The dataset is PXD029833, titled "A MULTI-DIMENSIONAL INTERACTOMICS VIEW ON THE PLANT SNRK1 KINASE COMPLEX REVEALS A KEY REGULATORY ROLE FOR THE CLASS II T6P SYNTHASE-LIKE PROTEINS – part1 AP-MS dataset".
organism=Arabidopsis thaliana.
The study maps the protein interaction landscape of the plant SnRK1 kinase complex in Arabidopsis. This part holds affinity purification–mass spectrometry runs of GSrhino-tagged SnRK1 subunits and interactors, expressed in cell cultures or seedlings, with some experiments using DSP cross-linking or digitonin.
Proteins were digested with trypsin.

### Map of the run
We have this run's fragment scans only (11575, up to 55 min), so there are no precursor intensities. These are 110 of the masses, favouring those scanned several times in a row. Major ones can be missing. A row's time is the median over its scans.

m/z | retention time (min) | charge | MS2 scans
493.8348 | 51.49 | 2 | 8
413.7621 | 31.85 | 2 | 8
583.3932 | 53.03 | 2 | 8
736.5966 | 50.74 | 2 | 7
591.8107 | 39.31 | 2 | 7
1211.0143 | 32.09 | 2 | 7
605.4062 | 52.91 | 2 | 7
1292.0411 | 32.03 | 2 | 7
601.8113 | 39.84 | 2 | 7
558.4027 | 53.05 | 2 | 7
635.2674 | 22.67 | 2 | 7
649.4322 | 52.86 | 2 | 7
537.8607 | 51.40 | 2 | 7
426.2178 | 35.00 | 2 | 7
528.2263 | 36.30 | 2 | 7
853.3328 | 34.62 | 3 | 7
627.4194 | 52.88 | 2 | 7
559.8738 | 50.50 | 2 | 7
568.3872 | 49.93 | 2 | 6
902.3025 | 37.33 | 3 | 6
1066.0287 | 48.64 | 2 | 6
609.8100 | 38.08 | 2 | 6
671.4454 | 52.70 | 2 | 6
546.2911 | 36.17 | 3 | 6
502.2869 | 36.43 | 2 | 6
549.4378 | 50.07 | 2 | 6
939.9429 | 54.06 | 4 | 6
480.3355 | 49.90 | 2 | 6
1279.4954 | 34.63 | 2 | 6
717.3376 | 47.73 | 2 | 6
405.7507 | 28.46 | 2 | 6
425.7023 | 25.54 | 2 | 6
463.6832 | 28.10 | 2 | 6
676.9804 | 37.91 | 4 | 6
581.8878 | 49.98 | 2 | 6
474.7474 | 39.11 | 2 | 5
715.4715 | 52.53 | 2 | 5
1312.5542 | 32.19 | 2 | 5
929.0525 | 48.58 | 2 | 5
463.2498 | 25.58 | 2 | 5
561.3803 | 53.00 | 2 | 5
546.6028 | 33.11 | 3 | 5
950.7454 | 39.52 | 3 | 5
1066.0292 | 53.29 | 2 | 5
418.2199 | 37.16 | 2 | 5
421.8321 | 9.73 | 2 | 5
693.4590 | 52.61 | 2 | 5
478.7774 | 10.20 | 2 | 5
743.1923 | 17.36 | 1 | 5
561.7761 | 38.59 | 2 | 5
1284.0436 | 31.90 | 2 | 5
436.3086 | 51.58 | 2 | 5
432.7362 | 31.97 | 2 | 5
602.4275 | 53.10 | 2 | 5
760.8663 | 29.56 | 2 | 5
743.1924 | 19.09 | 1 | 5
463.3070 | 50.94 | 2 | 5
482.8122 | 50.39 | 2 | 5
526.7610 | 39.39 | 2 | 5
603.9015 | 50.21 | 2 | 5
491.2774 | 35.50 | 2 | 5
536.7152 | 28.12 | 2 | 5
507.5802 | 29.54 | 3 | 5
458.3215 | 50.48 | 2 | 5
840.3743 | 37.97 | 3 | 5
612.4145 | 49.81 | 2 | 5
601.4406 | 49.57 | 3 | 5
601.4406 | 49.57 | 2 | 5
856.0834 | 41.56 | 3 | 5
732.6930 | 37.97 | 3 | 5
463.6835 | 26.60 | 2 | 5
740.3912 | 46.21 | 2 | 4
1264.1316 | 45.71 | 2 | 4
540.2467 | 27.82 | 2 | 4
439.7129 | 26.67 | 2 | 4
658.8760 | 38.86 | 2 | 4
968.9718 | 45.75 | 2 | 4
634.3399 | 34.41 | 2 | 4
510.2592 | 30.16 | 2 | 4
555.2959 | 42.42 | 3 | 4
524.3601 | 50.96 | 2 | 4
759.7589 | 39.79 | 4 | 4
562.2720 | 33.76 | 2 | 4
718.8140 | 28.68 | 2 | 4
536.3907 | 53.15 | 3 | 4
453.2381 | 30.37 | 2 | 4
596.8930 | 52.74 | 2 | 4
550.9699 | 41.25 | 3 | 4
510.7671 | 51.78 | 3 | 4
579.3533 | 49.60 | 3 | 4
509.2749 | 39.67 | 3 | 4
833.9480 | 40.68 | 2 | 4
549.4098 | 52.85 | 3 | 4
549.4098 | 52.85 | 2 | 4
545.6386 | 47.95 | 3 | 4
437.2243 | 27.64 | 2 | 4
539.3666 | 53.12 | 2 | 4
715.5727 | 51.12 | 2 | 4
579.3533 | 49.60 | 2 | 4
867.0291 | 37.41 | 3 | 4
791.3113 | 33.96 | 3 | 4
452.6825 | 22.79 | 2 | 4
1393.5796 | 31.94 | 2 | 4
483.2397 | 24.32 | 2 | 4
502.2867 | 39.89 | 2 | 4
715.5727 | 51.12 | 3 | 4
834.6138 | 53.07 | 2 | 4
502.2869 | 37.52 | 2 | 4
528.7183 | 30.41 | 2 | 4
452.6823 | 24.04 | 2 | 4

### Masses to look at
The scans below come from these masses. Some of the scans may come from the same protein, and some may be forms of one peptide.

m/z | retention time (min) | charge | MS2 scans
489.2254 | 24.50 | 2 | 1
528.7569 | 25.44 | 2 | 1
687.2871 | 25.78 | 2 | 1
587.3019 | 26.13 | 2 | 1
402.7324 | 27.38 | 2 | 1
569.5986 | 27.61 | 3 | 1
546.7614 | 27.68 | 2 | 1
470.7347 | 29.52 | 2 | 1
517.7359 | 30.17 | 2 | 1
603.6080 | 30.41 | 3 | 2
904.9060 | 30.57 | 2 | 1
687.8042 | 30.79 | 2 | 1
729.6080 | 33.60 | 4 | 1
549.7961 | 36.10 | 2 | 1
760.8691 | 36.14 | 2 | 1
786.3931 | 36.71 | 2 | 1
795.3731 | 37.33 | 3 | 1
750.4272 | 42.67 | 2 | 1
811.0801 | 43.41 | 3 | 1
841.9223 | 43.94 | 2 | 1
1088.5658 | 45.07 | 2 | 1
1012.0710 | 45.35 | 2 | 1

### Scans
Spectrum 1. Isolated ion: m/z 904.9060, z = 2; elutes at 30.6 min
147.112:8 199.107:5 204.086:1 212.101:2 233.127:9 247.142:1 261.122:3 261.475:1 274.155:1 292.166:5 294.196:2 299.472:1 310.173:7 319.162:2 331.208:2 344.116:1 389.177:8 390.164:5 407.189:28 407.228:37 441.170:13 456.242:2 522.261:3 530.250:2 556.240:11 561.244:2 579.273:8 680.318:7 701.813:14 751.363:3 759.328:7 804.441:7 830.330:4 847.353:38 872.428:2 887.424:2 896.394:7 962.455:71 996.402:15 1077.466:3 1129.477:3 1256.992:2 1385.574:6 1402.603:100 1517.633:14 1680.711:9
Ions assigned: 147.11 [y1], 310.17 [y2], 407.23 [y3], 522.26 [y4], 579.27 [y5], 680.32 [y6], 751.36 [y7], 962.46 [y9], 1077.47 [y10], 701.81 [y13^2], 1517.63 [y14], 759.33 [y14^2], 1680.71 [y15], 292.17 [b2], 407.19 [b3], 847.35 [b7], 1129.48 [b10], 1402.60 [b13], 530.25 [y10-18^2], 274.16 [b2-18], 389.18 [b3-18], 390.16 [b3-17], 830.33 [b7-17], 556.24 [b10-18^2], 1385.57 [b13-17], 896.39 [precursor-17^2], 212.10 [int(PN)], 233.13 [int(PY-28)], 261.12 [int(PY)], 344.12 [int(NND)], 441.17 [int(DPNN)]
Proposed sequence: KYDPNNDPNATGDPYK [99%]

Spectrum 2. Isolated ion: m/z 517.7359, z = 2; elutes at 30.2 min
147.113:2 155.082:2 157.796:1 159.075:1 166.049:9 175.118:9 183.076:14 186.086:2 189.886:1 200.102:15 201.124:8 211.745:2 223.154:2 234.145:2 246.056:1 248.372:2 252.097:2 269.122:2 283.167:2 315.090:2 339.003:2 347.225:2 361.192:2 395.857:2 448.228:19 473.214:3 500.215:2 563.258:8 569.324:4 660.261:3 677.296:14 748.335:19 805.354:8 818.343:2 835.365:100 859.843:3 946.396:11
Ions assigned: 175.12 [y1], 448.23 [y3], 563.26 [y4], 677.30 [y5], 748.34 [y6], 835.37 [y7], 200.10 [b2], 818.34 [y7-17], 946.40 [y8-17], 473.21 [y8-18^2], 183.08 [b2-17], 269.12 [b3-18], 159.08 [int(SA)], 186.09 [int(AN)]
Proposed sequence: AQSANDSWR [99%]

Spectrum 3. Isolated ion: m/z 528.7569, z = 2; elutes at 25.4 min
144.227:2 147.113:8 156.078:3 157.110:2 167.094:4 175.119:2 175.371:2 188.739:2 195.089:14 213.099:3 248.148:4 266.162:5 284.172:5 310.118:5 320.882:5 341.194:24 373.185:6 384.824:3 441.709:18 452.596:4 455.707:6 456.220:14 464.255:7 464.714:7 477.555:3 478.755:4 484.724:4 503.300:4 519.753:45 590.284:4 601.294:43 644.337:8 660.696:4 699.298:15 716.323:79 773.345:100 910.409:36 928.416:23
Ions assigned: 147.11 [y1], 284.17 [y2], 341.19 [y3], 456.22 [y4], 373.19 [b3], 601.29 [b5], 716.32 [b6], 773.35 [b7], 910.41 [b8], 455.71 [b8^2], 266.16 [y2-18], 441.71 [y8-18^2], 699.30 [b6-17], 519.75 [precursor-18^2], 167.09 [int(GH-28)], 195.09 [int(GH)], 310.12 [int(DGH)]
Proposed sequence: RSELDDGHK [99%]

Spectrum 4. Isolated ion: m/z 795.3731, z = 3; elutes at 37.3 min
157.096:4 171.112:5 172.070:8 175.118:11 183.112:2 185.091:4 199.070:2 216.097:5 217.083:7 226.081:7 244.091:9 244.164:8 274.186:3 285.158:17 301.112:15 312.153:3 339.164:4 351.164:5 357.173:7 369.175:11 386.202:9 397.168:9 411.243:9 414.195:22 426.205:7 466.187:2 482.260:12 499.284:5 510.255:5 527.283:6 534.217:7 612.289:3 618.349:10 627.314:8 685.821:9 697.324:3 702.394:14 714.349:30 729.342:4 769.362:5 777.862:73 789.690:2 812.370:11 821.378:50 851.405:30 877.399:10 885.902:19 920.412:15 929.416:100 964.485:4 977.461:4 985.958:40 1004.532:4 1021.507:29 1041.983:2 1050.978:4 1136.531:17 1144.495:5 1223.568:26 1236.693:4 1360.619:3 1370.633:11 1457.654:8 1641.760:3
Ions assigned: 175.12 [y1], 274.19 [y2], 411.24 [y3], 627.31 [y5], 714.35 [y6], 851.41 [y7], 426.21 [y7^2], 964.49 [y8], 1021.51 [y9], 1136.53 [y10], 1223.57 [y11], 612.29 [y11^2], 1370.63 [y12], 685.82 [y12^2], 1457.65 [y13], 729.34 [y13^2], 777.86 [y14^2], 1641.76 [y15], 821.38 [y15^2], 885.90 [y16^2], 929.42 [y17^2], 985.96 [y18^2], 171.11 [b2], 285.16 [b3], 414.20 [b4], 527.28 [b5], 697.32 [y6-17], 920.41 [y17-18^2], 397.17 [b4-17], 510.26 [b5-17], 812.37 [b8-18], 386.20 [a4], 499.28 [a5], 789.69 [precursor-17^3], 157.10 [int(SP-28)], 172.07 [int(GN)], 185.09 [int(SP)], 199.07 [int(SE-18)], 216.10 [int(NE-28)], 217.08 [int(SE)], 226.08 [int(NE-18)], 244.09 [int(NE)], 301.11 [int(GNE)], 339.16 [int(NEL-18)], 357.17 [int(NEL)], 534.22 [int(PSFSD)]
Proposed sequence: LGNELSESPSFSDGLHSSEHVR [99%]

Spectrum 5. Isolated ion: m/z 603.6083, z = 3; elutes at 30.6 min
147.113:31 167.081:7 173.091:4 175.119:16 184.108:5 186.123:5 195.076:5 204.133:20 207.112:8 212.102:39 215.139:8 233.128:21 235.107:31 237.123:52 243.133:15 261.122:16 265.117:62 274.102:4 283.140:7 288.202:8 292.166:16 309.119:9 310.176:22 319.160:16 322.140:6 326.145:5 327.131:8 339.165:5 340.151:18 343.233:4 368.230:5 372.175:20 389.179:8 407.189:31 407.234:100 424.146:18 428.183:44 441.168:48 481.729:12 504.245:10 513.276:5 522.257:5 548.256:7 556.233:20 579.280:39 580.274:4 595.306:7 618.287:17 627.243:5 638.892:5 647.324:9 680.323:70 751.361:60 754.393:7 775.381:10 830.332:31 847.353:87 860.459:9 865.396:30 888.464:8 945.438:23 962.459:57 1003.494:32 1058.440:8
Same neutral mass as scan 1, at another charge and at about the same time. Shared peaks include scan 1's y1, y2, y3, y4, y5, y6, y7 and y9.
Ions assigned: 147.11 [y1], 310.18 [y2], 407.23 [y3], 522.26 [y4], 579.28 [y5], 680.32 [y6], 751.36 [y7], 865.40 [y8], 962.46 [y9], 481.73 [y9^2], 292.17 [b2], 407.19 [b3], 504.25 [b4], 618.29 [b5], 847.35 [b7], 1058.44 [b9], 945.44 [y9-17], 389.18 [b3-18], 830.33 [b7-17], 556.23 [b10-18^2], 173.09 [int(AT)], 184.11 [int(PN-28)], 212.10 [int(PN)], 233.13 [int(PY-28)], 261.12 [int(PY)], 274.10 [int(TGD)], 283.14 [int(PNA)], 326.15 [int(PNN)], 327.13 [int(DPN)]
Proposed sequence: KYDPNNDPNATGDPYK [99%]
Another precursor seems to contribute: RYNNVQLDGK (2+, m/z 603.81): 204.13 [y2], 319.16 [y3], 548.26 [b4], 647.32 [b5], 775.38 [b6], 888.46 [b7], 1003.49 [b8]

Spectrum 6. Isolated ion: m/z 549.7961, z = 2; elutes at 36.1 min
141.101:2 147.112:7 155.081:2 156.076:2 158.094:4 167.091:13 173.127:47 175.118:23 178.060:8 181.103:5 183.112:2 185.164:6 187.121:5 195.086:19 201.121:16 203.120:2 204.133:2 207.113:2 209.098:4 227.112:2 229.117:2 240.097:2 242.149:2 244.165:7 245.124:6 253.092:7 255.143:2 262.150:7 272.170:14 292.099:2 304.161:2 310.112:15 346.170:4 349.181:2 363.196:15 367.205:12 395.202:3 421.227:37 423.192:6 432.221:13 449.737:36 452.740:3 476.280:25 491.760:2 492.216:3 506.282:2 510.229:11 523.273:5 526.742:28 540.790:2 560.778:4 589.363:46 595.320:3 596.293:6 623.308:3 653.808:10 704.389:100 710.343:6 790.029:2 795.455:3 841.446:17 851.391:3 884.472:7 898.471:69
Ions assigned: 175.12 [y1], 262.15 [y2], 363.20 [y3], 476.28 [y4], 589.36 [y5], 704.39 [y6], 841.45 [y7], 421.23 [y7^2], 898.47 [y8], 449.74 [y8^2], 506.28 [y9^2], 201.12 [b2], 395.20 [b4], 510.23 [b5], 623.31 [b6], 158.09 [y1-17], 245.12 [y2-17], 346.17 [y3-17], 183.11 [b2-18], 492.22 [b5-18], 173.13 [a2], 367.21 [a4], 595.32 [a6], 540.79 [precursor-18^2], 167.09 [int(GH-28)], 195.09 [int(GH)], 229.12 [int(DL)], 253.09 [int(HD)], 310.11 [int(GHD)], 423.19 [int(LGHD)]
Proposed sequence: SLGHDLLTSR [99%]

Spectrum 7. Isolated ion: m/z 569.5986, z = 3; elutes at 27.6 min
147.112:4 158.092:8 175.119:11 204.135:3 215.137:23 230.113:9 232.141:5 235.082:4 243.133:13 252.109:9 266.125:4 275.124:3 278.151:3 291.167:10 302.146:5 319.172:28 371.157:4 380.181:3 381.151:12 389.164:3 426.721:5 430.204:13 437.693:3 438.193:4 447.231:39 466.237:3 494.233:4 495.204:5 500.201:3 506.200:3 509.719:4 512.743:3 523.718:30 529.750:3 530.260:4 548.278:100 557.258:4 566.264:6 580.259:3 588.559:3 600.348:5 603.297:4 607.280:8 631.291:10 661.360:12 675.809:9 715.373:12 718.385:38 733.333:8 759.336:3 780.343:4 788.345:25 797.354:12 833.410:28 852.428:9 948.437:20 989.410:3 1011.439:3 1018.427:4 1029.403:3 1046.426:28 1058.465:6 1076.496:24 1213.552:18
Ions assigned: 175.12 [y1], 232.14 [y2], 319.17 [y3], 447.23 [y4], 548.28 [y5], 661.36 [y6], 718.39 [y7], 833.41 [y8], 948.44 [y9], 1076.50 [y10], 1213.55 [y11], 607.28 [y11^2], 675.81 [y12^2], 797.35 [y14^2], 243.13 [b2], 494.23 [b4], 631.29 [b5], 380.18 [b6^2], 437.69 [b7^2], 989.41 [b8], 495.20 [b8^2], 1046.43 [b9], 523.72 [b9^2], 580.26 [b10^2], 158.09 [y1-17], 302.15 [y3-17], 430.20 [y4-17], 529.75 [y10-18^2], 788.35 [y14-18^2], 1029.40 [b9-17], 215.14 [a2], 466.24 [a4], 603.30 [a5], 1018.43 [a9], 230.11 [int(TQ)], 252.11 [int(NH)], 266.13 [int(HQ)], 275.12 [int(HH)], 381.15 [int(ENH)], 389.16 [int(NHH)]
Proposed sequence: IENHHQDDGLTQSGR [99%]

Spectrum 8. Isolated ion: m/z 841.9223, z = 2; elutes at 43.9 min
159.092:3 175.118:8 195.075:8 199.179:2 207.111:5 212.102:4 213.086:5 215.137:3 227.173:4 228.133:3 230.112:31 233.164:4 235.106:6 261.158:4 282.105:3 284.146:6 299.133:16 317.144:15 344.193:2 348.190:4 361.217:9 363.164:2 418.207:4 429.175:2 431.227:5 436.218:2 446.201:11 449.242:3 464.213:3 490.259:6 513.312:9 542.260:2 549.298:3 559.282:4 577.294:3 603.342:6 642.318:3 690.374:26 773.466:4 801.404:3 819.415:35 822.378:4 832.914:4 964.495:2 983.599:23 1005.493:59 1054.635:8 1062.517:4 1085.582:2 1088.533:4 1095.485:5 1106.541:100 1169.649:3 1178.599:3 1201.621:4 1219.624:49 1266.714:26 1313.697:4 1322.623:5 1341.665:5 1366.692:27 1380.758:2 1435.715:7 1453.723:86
Ions assigned: 175.12 [y1], 361.22 [y3], 490.26 [y4], 603.34 [y5], 690.37 [y6], 819.42 [y7], 1005.49 [y8], 1106.54 [y9], 1219.62 [y10], 1366.69 [y11], 1453.72 [y12], 230.11 [b2], 317.14 [b3], 464.21 [b4], 577.29 [b5], 1322.62 [b11], 344.19 [y3-17], 801.40 [y7-18], 1088.53 [y9-18], 1201.62 [y10-18], 1435.72 [y12-18], 212.10 [b2-18], 213.09 [b2-17], 299.13 [b3-18], 446.20 [b4-18], 559.28 [b5-18], 436.22 [a4], 549.30 [a5], 832.91 [precursor-18^2], 207.11 [int(SF-28)], 215.14 [int(LT)], 233.16 [int(FL-28)], 235.11 [int(SF)], 261.16 [int(FL)], 348.19 [int(SFL)], 363.16 [int(QSF)], 159.09 [W immonium]
Proposed sequence: TQSFLTWESLESVR [99%]

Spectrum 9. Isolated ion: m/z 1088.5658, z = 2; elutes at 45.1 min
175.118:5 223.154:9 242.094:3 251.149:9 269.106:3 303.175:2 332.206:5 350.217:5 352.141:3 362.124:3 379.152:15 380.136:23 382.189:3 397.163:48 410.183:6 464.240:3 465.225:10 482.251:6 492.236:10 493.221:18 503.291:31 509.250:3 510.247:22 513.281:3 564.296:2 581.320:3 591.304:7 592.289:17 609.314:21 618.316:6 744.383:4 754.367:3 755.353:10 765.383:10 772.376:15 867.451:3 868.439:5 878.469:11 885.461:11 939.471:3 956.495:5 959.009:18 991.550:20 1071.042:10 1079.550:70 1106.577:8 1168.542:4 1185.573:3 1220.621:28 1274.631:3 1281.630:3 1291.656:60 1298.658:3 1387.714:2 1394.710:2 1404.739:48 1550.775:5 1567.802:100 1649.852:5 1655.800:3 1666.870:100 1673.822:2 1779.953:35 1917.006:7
Ions assigned: 175.12 [y1], 303.18 [y2], 503.29 [y4], 618.32 [y5], 765.38 [y6], 878.47 [y7], 991.55 [y8], 1106.58 [y9], 1220.62 [y10], 1291.66 [y11], 1404.74 [y12], 1567.80 [y13], 1666.87 [y14], 1779.95 [y15], 1917.01 [y16], 959.01 [y16^2], 397.16 [b3], 510.25 [b4], 609.31 [b5], 772.38 [b6], 885.46 [b7], 956.50 [b8], 1185.57 [b10], 1298.66 [b11], 1673.82 [b14], 1274.63 [y11-17], 1387.71 [y12-17], 1550.78 [y13-17], 1649.85 [y14-17], 242.09 [b2-18], 379.15 [b3-18], 380.14 [b3-17], 492.24 [b4-18], 493.22 [b4-17], 591.30 [b5-18], 592.29 [b5-17], 754.37 [b6-18], 755.35 [b6-17], 867.45 [b7-18], 868.44 [b7-17], 939.47 [b8-17], 1168.54 [b10-17], 1281.63 [b11-17], 1394.71 [b12-17], 482.25 [a4], 581.32 [a5], 744.38 [a6], 1079.55 [precursor-18^2], 223.15 [int(HI-28)], 251.15 [int(HI)], 269.11 [int(MH)], 350.22 [int(HIV)], 382.19 [int(MHI)], 513.28 [int(HIVY)]
Proposed sequence: QMHIVYLANDILFDSLQR [99%]

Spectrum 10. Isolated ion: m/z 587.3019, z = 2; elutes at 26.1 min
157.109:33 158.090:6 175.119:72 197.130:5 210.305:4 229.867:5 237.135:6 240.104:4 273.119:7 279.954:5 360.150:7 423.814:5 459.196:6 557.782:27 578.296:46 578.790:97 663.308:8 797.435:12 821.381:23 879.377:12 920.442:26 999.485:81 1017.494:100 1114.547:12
Ions assigned: 175.12 [y1], 663.31 [y6], 821.38 [y8], 920.44 [y9], 1017.49 [y10], 797.44 [b8], 999.49 [b10], 157.11 [y1-18], 158.09 [y1-17], 273.12 [y2-17], 360.15 [y3-17], 237.14 [b2-17], 578.30 [precursor-18^2], 578.79 [precursor-17^2], 197.13 [int(PV)]
Proposed sequence: RPVSASQASDR [99%]

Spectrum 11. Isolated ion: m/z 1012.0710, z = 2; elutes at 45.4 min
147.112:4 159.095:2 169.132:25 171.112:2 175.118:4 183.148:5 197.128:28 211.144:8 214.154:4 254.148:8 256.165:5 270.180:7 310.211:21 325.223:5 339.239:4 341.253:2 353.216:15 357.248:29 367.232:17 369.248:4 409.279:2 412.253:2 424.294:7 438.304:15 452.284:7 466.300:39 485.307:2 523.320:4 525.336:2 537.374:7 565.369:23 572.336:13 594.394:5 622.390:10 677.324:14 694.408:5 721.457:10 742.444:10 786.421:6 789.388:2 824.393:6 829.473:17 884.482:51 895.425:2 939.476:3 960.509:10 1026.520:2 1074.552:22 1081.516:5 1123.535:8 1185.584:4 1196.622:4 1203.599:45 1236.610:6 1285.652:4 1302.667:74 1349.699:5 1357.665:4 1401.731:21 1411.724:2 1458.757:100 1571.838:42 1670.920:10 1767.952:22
Ions assigned: 147.11 [y1], 357.25 [y3], 485.31 [y4], 572.34 [y5], 742.44 [y7], 829.47 [y8], 960.51 [y9], 1074.55 [y10], 1203.60 [y11], 1302.67 [y12], 1401.73 [y13], 1458.76 [y14], 1571.84 [y15], 786.42 [y15^2], 1670.92 [y16], 1767.95 [y17], 884.48 [y17^2], 256.17 [b3], 353.22 [b4], 452.28 [b5], 565.37 [b6], 622.39 [b7], 721.46 [b8], 339.24 [y3-18], 1185.58 [y11-18], 325.22 [a4], 537.37 [a6], 594.39 [a7], 169.13 [int(VP-28)], 171.11 [int(LG)], 183.15 [int(PL-28)], 197.13 [int(VP)], 211.14 [int(PL)], 254.15 [int(GVP)], 270.18 [int(VLG)], 310.21 [int(PVL)], 367.23 [int(PVLG)], 369.25 [int(VLGV)], 409.28 [int(VPVL)], 466.30 [int(PVLGV)]
Proposed sequence: VGVPVLGVVENMSGLSQPLK [90%]

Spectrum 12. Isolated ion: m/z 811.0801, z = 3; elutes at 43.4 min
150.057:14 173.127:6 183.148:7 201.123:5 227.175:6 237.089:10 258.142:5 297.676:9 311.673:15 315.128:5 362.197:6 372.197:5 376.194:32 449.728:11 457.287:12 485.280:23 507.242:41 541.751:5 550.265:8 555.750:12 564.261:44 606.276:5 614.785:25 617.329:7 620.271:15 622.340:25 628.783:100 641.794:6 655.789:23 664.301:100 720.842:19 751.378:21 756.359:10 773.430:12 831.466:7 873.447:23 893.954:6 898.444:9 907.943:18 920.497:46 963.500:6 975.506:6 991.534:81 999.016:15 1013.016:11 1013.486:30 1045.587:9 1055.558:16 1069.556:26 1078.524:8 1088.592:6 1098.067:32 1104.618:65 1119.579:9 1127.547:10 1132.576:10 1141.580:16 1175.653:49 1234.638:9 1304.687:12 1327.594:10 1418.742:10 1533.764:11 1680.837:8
Ions assigned: 150.06 [y1], 237.09 [y2], 617.33 [y6], 773.43 [y7], 920.50 [y8], 991.53 [y9], 1104.62 [y10], 1175.65 [y11], 1304.69 [y12], 1418.74 [y13], 1533.76 [y14], 1680.84 [y15], 372.20 [b3], 485.28 [b4], 622.34 [b5], 311.67 [b5^2], 751.38 [b6], 376.19 [b6^2], 898.44 [b7], 449.73 [b7^2], 507.24 [b8^2], 564.26 [b9^2], 628.78 [b10^2], 1327.59 [b11], 664.30 [b11^2], 720.84 [b12^2], 756.36 [b13^2], 907.94 [b15^2], 1013.02 [b17^2], 1069.56 [b18^2], 1098.07 [b19^2], 1141.58 [b20^2], 1078.52 [y19-18^2], 555.75 [b9-17^2], 620.27 [b10-17^2], 655.79 [b11-17^2], 1132.58 [b20-18^2], 457.29 [a4], 227.18 [int(IL)], 258.14 [int(LGS)], 315.13 [int(NEA)]
Proposed sequence: RTNLHEFDNEALAFRPILGSM [99%]

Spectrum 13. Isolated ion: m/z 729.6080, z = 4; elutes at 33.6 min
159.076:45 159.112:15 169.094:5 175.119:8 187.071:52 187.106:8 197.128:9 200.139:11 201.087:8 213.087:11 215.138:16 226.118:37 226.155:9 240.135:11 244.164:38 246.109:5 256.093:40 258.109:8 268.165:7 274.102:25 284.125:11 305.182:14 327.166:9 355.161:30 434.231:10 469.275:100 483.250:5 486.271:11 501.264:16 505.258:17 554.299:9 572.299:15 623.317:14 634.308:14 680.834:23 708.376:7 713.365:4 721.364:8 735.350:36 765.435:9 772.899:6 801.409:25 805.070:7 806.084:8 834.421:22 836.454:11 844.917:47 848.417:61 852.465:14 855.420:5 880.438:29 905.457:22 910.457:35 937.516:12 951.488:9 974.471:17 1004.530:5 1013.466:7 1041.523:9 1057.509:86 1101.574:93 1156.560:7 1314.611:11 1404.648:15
Ions assigned: 305.18 [y3], 434.23 [y4], 505.26 [y5], 634.31 [y6], 735.35 [y7], 834.42 [y8], 905.46 [y9], 1004.53 [y10], 1101.57 [y11], 708.38 [y14^2], 772.90 [y15^2], 801.41 [y16^2], 844.92 [y17^2], 880.44 [y18^2], 951.49 [y20^2], 1057.51 [y22^2], 848.42 [y26^3], 910.46 [y28^3], 187.07 [b2], 274.10 [b3], 1156.56 [b12], 1314.61 [b14], 1041.52 [b22^2], 256.09 [b3-18], 355.16 [b4-18], 159.08 [a2], 246.11 [a3], 159.11 [int(SV-28)], 187.11 [int(SV)], 197.13 [int(PV)], 200.14 [int(AK)], 201.09 [int(EA)], 213.09 [int(PD)], 226.16 [int(KP)], 258.11 [int(DAA)], 268.17 [int(PVA)], 284.13 [int(PDA)]
Proposed sequence: DASVETAKPDAAASGEGEKPVAVTEAEGTK [99%]

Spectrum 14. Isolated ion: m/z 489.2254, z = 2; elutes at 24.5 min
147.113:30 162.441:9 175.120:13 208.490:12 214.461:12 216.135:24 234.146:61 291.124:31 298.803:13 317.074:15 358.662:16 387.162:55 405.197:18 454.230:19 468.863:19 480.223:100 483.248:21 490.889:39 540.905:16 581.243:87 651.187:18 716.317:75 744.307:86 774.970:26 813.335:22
Ions assigned: 147.11 [y1], 234.15 [y2], 454.23 [y4], 387.16 [b3], 581.24 [b5], 291.12 [b5^2], 744.31 [b6], 216.14 [y2-18], 813.34 [b7-18], 716.32 [a6], 480.22 [precursor-18^2]
Proposed sequence: DRDHGYSK [95%]

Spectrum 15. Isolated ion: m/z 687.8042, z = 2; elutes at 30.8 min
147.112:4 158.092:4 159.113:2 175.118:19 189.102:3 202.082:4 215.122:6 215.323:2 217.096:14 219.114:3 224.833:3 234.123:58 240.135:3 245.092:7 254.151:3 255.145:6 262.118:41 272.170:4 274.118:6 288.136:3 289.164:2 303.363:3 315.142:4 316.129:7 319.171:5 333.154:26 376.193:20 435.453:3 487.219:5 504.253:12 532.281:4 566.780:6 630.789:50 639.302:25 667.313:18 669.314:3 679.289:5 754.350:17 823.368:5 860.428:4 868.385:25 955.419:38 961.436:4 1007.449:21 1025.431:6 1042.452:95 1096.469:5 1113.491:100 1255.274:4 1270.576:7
Ions assigned: 175.12 [y1], 319.17 [y3], 376.19 [y4], 504.25 [y5], 667.31 [y6], 754.35 [y7], 868.39 [y8], 955.42 [y9], 1042.45 [y10], 1113.49 [y11], 630.79 [y12^2], 262.12 [b2], 333.15 [b3], 158.09 [y1-17], 487.22 [y5-17], 1025.43 [y10-17], 1096.47 [y11-17], 245.09 [b2-17], 315.14 [b3-18], 316.13 [b3-17], 234.12 [a2], 679.29 [precursor-17^2], 202.08 [int(SN)], 219.11 [int(FA)]
Proposed sequence: NFASSNSYQGSGR [99%]

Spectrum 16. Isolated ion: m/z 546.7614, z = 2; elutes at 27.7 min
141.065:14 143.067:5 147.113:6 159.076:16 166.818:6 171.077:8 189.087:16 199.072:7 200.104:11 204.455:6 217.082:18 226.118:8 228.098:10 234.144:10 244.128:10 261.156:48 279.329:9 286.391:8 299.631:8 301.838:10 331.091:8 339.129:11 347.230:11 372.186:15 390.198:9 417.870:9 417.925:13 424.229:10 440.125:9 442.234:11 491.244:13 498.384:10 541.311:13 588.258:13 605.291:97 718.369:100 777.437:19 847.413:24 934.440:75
Ions assigned: 147.11 [y1], 261.16 [y2], 390.20 [y3], 491.24 [y4], 605.29 [y5], 718.37 [y6], 847.41 [y7], 934.44 [y8], 159.08 [b2], 244.13 [y2-17], 372.19 [y3-18], 588.26 [y5-17], 141.07 [b2-18], 228.10 [b3-18], 171.08 [int(TS-18)], 189.09 [int(TS)], 199.07 [int(SE-18)], 217.08 [int(SE)]
Proposed sequence: GTSELNTENK [99%]

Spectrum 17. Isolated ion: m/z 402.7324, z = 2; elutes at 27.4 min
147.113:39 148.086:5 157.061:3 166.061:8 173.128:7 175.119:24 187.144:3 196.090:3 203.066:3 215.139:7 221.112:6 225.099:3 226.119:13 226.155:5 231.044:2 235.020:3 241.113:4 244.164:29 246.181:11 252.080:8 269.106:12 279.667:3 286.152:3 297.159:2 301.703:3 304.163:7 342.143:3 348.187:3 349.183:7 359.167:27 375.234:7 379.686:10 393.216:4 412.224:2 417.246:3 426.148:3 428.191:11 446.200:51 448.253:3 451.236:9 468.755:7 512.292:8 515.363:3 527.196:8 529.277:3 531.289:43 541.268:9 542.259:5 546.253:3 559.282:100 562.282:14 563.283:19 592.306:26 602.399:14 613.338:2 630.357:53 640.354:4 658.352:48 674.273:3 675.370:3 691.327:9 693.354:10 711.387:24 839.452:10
Ions assigned: no assignments
Proposed sequence: unidentified

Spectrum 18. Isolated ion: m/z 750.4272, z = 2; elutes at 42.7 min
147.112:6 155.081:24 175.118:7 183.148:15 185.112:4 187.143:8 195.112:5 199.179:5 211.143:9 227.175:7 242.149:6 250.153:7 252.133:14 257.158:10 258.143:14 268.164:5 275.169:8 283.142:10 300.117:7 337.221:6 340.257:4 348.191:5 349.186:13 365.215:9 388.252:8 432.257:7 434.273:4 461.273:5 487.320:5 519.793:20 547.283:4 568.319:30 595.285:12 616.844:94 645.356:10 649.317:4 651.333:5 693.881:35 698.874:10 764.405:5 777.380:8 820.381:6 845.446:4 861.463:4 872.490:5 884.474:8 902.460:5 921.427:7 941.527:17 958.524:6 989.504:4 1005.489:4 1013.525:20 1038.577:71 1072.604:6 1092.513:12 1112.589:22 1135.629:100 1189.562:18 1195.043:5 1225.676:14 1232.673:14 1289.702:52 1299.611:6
Ions assigned: 147.11 [y1], 275.17 [y2], 388.25 [y3], 487.32 [y4], 941.53 [y8], 1038.58 [y9], 519.79 [y9^2], 1135.63 [y10], 568.32 [y10^2], 1232.67 [y11], 616.84 [y11^2], 1289.70 [y12], 645.36 [y12^2], 693.88 [y13^2], 211.14 [b2], 268.16 [b3], 365.22 [b4], 884.47 [b9], 1013.53 [b10], 1112.59 [b11], 1225.68 [b12], 257.16 [y2-18], 258.14 [y2-17], 250.15 [b3-18], 183.15 [a2], 337.22 [a4], 155.08 [int(PG)], 195.11 [int(PP)], 242.15 [int(LQ)], 252.13 [int(PGP)], 349.19 [int(PGPP)], 649.32 [int(PPPVEE)], 651.33 [int(PPVEEV)]
Proposed sequence: LPGPPPPVEEVLQK [99%]

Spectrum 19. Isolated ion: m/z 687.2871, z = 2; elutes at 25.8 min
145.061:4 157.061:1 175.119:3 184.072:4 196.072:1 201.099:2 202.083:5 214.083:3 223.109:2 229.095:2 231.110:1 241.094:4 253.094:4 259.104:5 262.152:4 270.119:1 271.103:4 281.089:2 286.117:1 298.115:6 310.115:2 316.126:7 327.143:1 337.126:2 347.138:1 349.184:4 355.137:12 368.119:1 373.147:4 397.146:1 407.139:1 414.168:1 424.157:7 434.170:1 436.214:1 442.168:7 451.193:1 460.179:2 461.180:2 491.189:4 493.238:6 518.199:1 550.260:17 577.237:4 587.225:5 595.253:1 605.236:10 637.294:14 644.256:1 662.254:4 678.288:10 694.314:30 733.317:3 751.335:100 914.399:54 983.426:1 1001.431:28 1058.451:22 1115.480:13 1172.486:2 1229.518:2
Ions assigned: 175.12 [y1], 262.15 [y2], 349.18 [y3], 436.21 [y4], 493.24 [y5], 550.26 [y6], 637.29 [y7], 694.31 [y8], 751.34 [y9], 914.40 [y10], 1001.43 [y11], 1058.45 [y12], 1115.48 [y13], 1172.49 [y14], 1229.52 [y15], 145.06 [b2], 202.08 [b3], 259.10 [b4], 316.13 [b5], 373.15 [b6], 460.18 [b7], 733.32 [y9-18], 983.43 [y11-18], 184.07 [b3-18], 241.09 [b4-18], 298.12 [b5-18], 355.14 [b6-18], 442.17 [b7-18], 605.24 [b8-18], 662.25 [b9-18], 231.11 [a4], 678.29 [precursor-18^2], 229.10 [int(GGGG)]
Proposed sequence: SGGGGGSYGGSGGSSSR [99%]

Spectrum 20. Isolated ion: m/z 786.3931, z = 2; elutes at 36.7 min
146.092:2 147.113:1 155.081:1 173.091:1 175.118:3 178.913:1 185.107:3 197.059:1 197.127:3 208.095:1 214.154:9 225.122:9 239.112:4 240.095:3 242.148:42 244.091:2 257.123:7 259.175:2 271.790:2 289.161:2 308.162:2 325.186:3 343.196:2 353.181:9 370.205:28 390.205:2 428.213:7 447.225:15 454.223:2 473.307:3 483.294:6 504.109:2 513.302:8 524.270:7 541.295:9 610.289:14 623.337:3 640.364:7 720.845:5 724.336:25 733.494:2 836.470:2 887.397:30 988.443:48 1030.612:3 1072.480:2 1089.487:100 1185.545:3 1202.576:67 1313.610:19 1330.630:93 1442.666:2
Ions assigned: 175.12 [y1], 289.16 [y2], 390.21 [y3], 447.23 [y4], 610.29 [y5], 724.34 [y6], 887.40 [y7], 988.44 [y8], 1089.49 [y9], 1202.58 [y10], 1330.63 [y11], 242.15 [b2], 370.21 [b3], 483.29 [b4], 1185.55 [y10-17], 1313.61 [y11-17], 720.85 [y12-18^2], 225.12 [b2-17], 353.18 [b3-17], 214.15 [a2], 257.12 [int(QQ)], 325.19 [int(QLT-18)], 343.20 [int(QLT)]
Proposed sequence: IQQLTTYNYGTNR [99%]

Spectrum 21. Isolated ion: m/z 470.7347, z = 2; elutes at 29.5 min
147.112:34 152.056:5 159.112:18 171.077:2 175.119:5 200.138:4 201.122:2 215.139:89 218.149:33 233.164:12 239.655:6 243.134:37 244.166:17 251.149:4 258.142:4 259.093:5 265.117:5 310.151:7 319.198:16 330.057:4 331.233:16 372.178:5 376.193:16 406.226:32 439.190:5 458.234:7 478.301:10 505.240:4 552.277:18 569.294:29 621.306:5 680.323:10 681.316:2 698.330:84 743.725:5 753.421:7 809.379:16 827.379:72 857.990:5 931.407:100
Ions assigned: 147.11 [y1], 218.15 [y2], 319.20 [y3], 406.23 [y4], 569.29 [y5], 698.33 [y6], 827.38 [y7], 243.13 [b2], 372.18 [b3], 200.14 [y2-18], 201.12 [y2-17], 680.32 [y6-18], 681.32 [y6-17], 809.38 [y7-18], 215.14 [a2], 259.09 [int(EE)]
Proposed sequence: LEEYSTAK [99%]

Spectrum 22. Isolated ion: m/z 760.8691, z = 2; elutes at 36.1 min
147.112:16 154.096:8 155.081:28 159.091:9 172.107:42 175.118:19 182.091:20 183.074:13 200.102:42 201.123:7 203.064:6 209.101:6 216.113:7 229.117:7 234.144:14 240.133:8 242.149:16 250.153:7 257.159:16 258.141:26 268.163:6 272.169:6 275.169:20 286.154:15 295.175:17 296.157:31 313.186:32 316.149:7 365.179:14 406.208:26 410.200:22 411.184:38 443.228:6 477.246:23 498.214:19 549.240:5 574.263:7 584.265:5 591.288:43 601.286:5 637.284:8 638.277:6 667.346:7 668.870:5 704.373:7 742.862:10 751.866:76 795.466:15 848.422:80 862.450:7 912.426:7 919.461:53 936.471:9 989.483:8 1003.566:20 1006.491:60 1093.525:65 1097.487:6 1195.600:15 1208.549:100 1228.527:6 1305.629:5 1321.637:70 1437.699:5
Ions assigned: 147.11 [y1], 275.17 [y2], 406.21 [y3], 477.25 [y4], 591.29 [y5], 704.37 [y6], 848.42 [y8], 919.46 [y9], 1006.49 [y10], 1093.53 [y11], 1208.55 [y12], 1321.64 [y13], 200.10 [b2], 313.19 [b3], 257.16 [y2-18], 258.14 [y2-17], 574.26 [y5-17], 182.09 [b2-18], 183.07 [b2-17], 295.18 [b3-18], 296.16 [b3-17], 410.20 [b4-18], 411.18 [b4-17], 498.21 [b5-17], 584.27 [b6-18], 172.11 [a2], 751.87 [precursor-18^2], 201.12 [int(LD-28)], 203.06 [int(DS)], 229.12 [int(LD)], 316.15 [int(LDS)]
Proposed sequence: QALDSSASGLNAMQK [99%]

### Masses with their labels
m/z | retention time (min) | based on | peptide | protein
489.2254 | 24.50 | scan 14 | DRDHGYSK | Uncharacterized protein (A0A178V8C7)
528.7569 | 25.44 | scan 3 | RSELDDGHK | CBF1-interacting co-repressor CIR N-terminal domain-containing protein (A0A654F1U4)
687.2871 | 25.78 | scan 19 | SGGGGGSYGGSGGSSSR | RH9
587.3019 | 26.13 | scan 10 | RPVSASQASDR | TON1A
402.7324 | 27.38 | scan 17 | no label | -
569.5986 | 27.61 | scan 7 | IENHHQDDGLTQSGR | IQD29
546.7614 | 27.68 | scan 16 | GTSELNTENK | VIP1
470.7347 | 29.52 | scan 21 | LEEYSTAK | SGT1B
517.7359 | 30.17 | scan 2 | AQSANDSWR | CBF1-interacting co-repressor CIR N-terminal domain-containing protein (A0A654F1U4)
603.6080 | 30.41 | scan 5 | KYDPNNDPNATGDPYK | RNU1
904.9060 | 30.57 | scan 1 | KYDPNNDPNATGDPYK | RNU1
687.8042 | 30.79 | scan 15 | NFASSNSYQGSGR | GIP1L
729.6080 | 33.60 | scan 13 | DASVETAKPDAAASGEGEKPVAVTEAEGTK | At2g20760
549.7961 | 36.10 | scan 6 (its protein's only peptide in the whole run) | SLGHDLLTSR | CCAAT-binding factor domain-containing protein (A0A5S9WZ01) (rests on one peptide)
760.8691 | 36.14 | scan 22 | QALDSSASGLNAMQK | Uncharacterized protein (A0A178V8C7)
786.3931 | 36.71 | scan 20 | IQQLTTYNYGTNR | CPSF30
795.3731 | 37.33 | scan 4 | LGNELSESPSFSDGLHSSEHVR | Uncharacterized protein (A0A178V8C7)
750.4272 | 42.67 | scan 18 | LPGPPPPVEEVLQK | CPSF30
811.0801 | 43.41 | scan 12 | RTNLHEFDNEALAFRPILGSM | SWAP1
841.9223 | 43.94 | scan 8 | TQSFLTWESLESVR | IDH5
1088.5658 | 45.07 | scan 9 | QMHIVYLANDILFDSLQR | SWAP1
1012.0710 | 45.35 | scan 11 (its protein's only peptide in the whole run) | VGVPVLGVVENMSGLSQPLK | NBP35 (rests on one peptide)

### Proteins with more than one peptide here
- Scans 2 and 3: 2 peptides of CBF1-interacting co-repressor CIR N-terminal domain-containing protein (AN1_LOCUS10939, A0A654F1U4). These scans cover residues 123-131 and 254-262 of its 493 residues.
- Scans 4, 14 and 22: 3 peptides of Uncharacterized protein (AXX17_At3g44550, A0A178V8C7). These scans cover residues 243-264, 299-306 and 1435-1449 of its 2221 residues.
- Scans 9 and 12: 2 peptides of SUPPRESSOR-OF-WHITE-APRICOT/SURP RNA-binding domain containing protein 1 (SWAP1, O49570). These scans cover residues 323-361 of its 650 residues.
- Scans 18 and 20: 2 peptides of 30-kDa cleavage and polyadenylation specificity factor 30 (CPSF30, A9LNK9). These scans cover residues 141-167 of its 631 residues.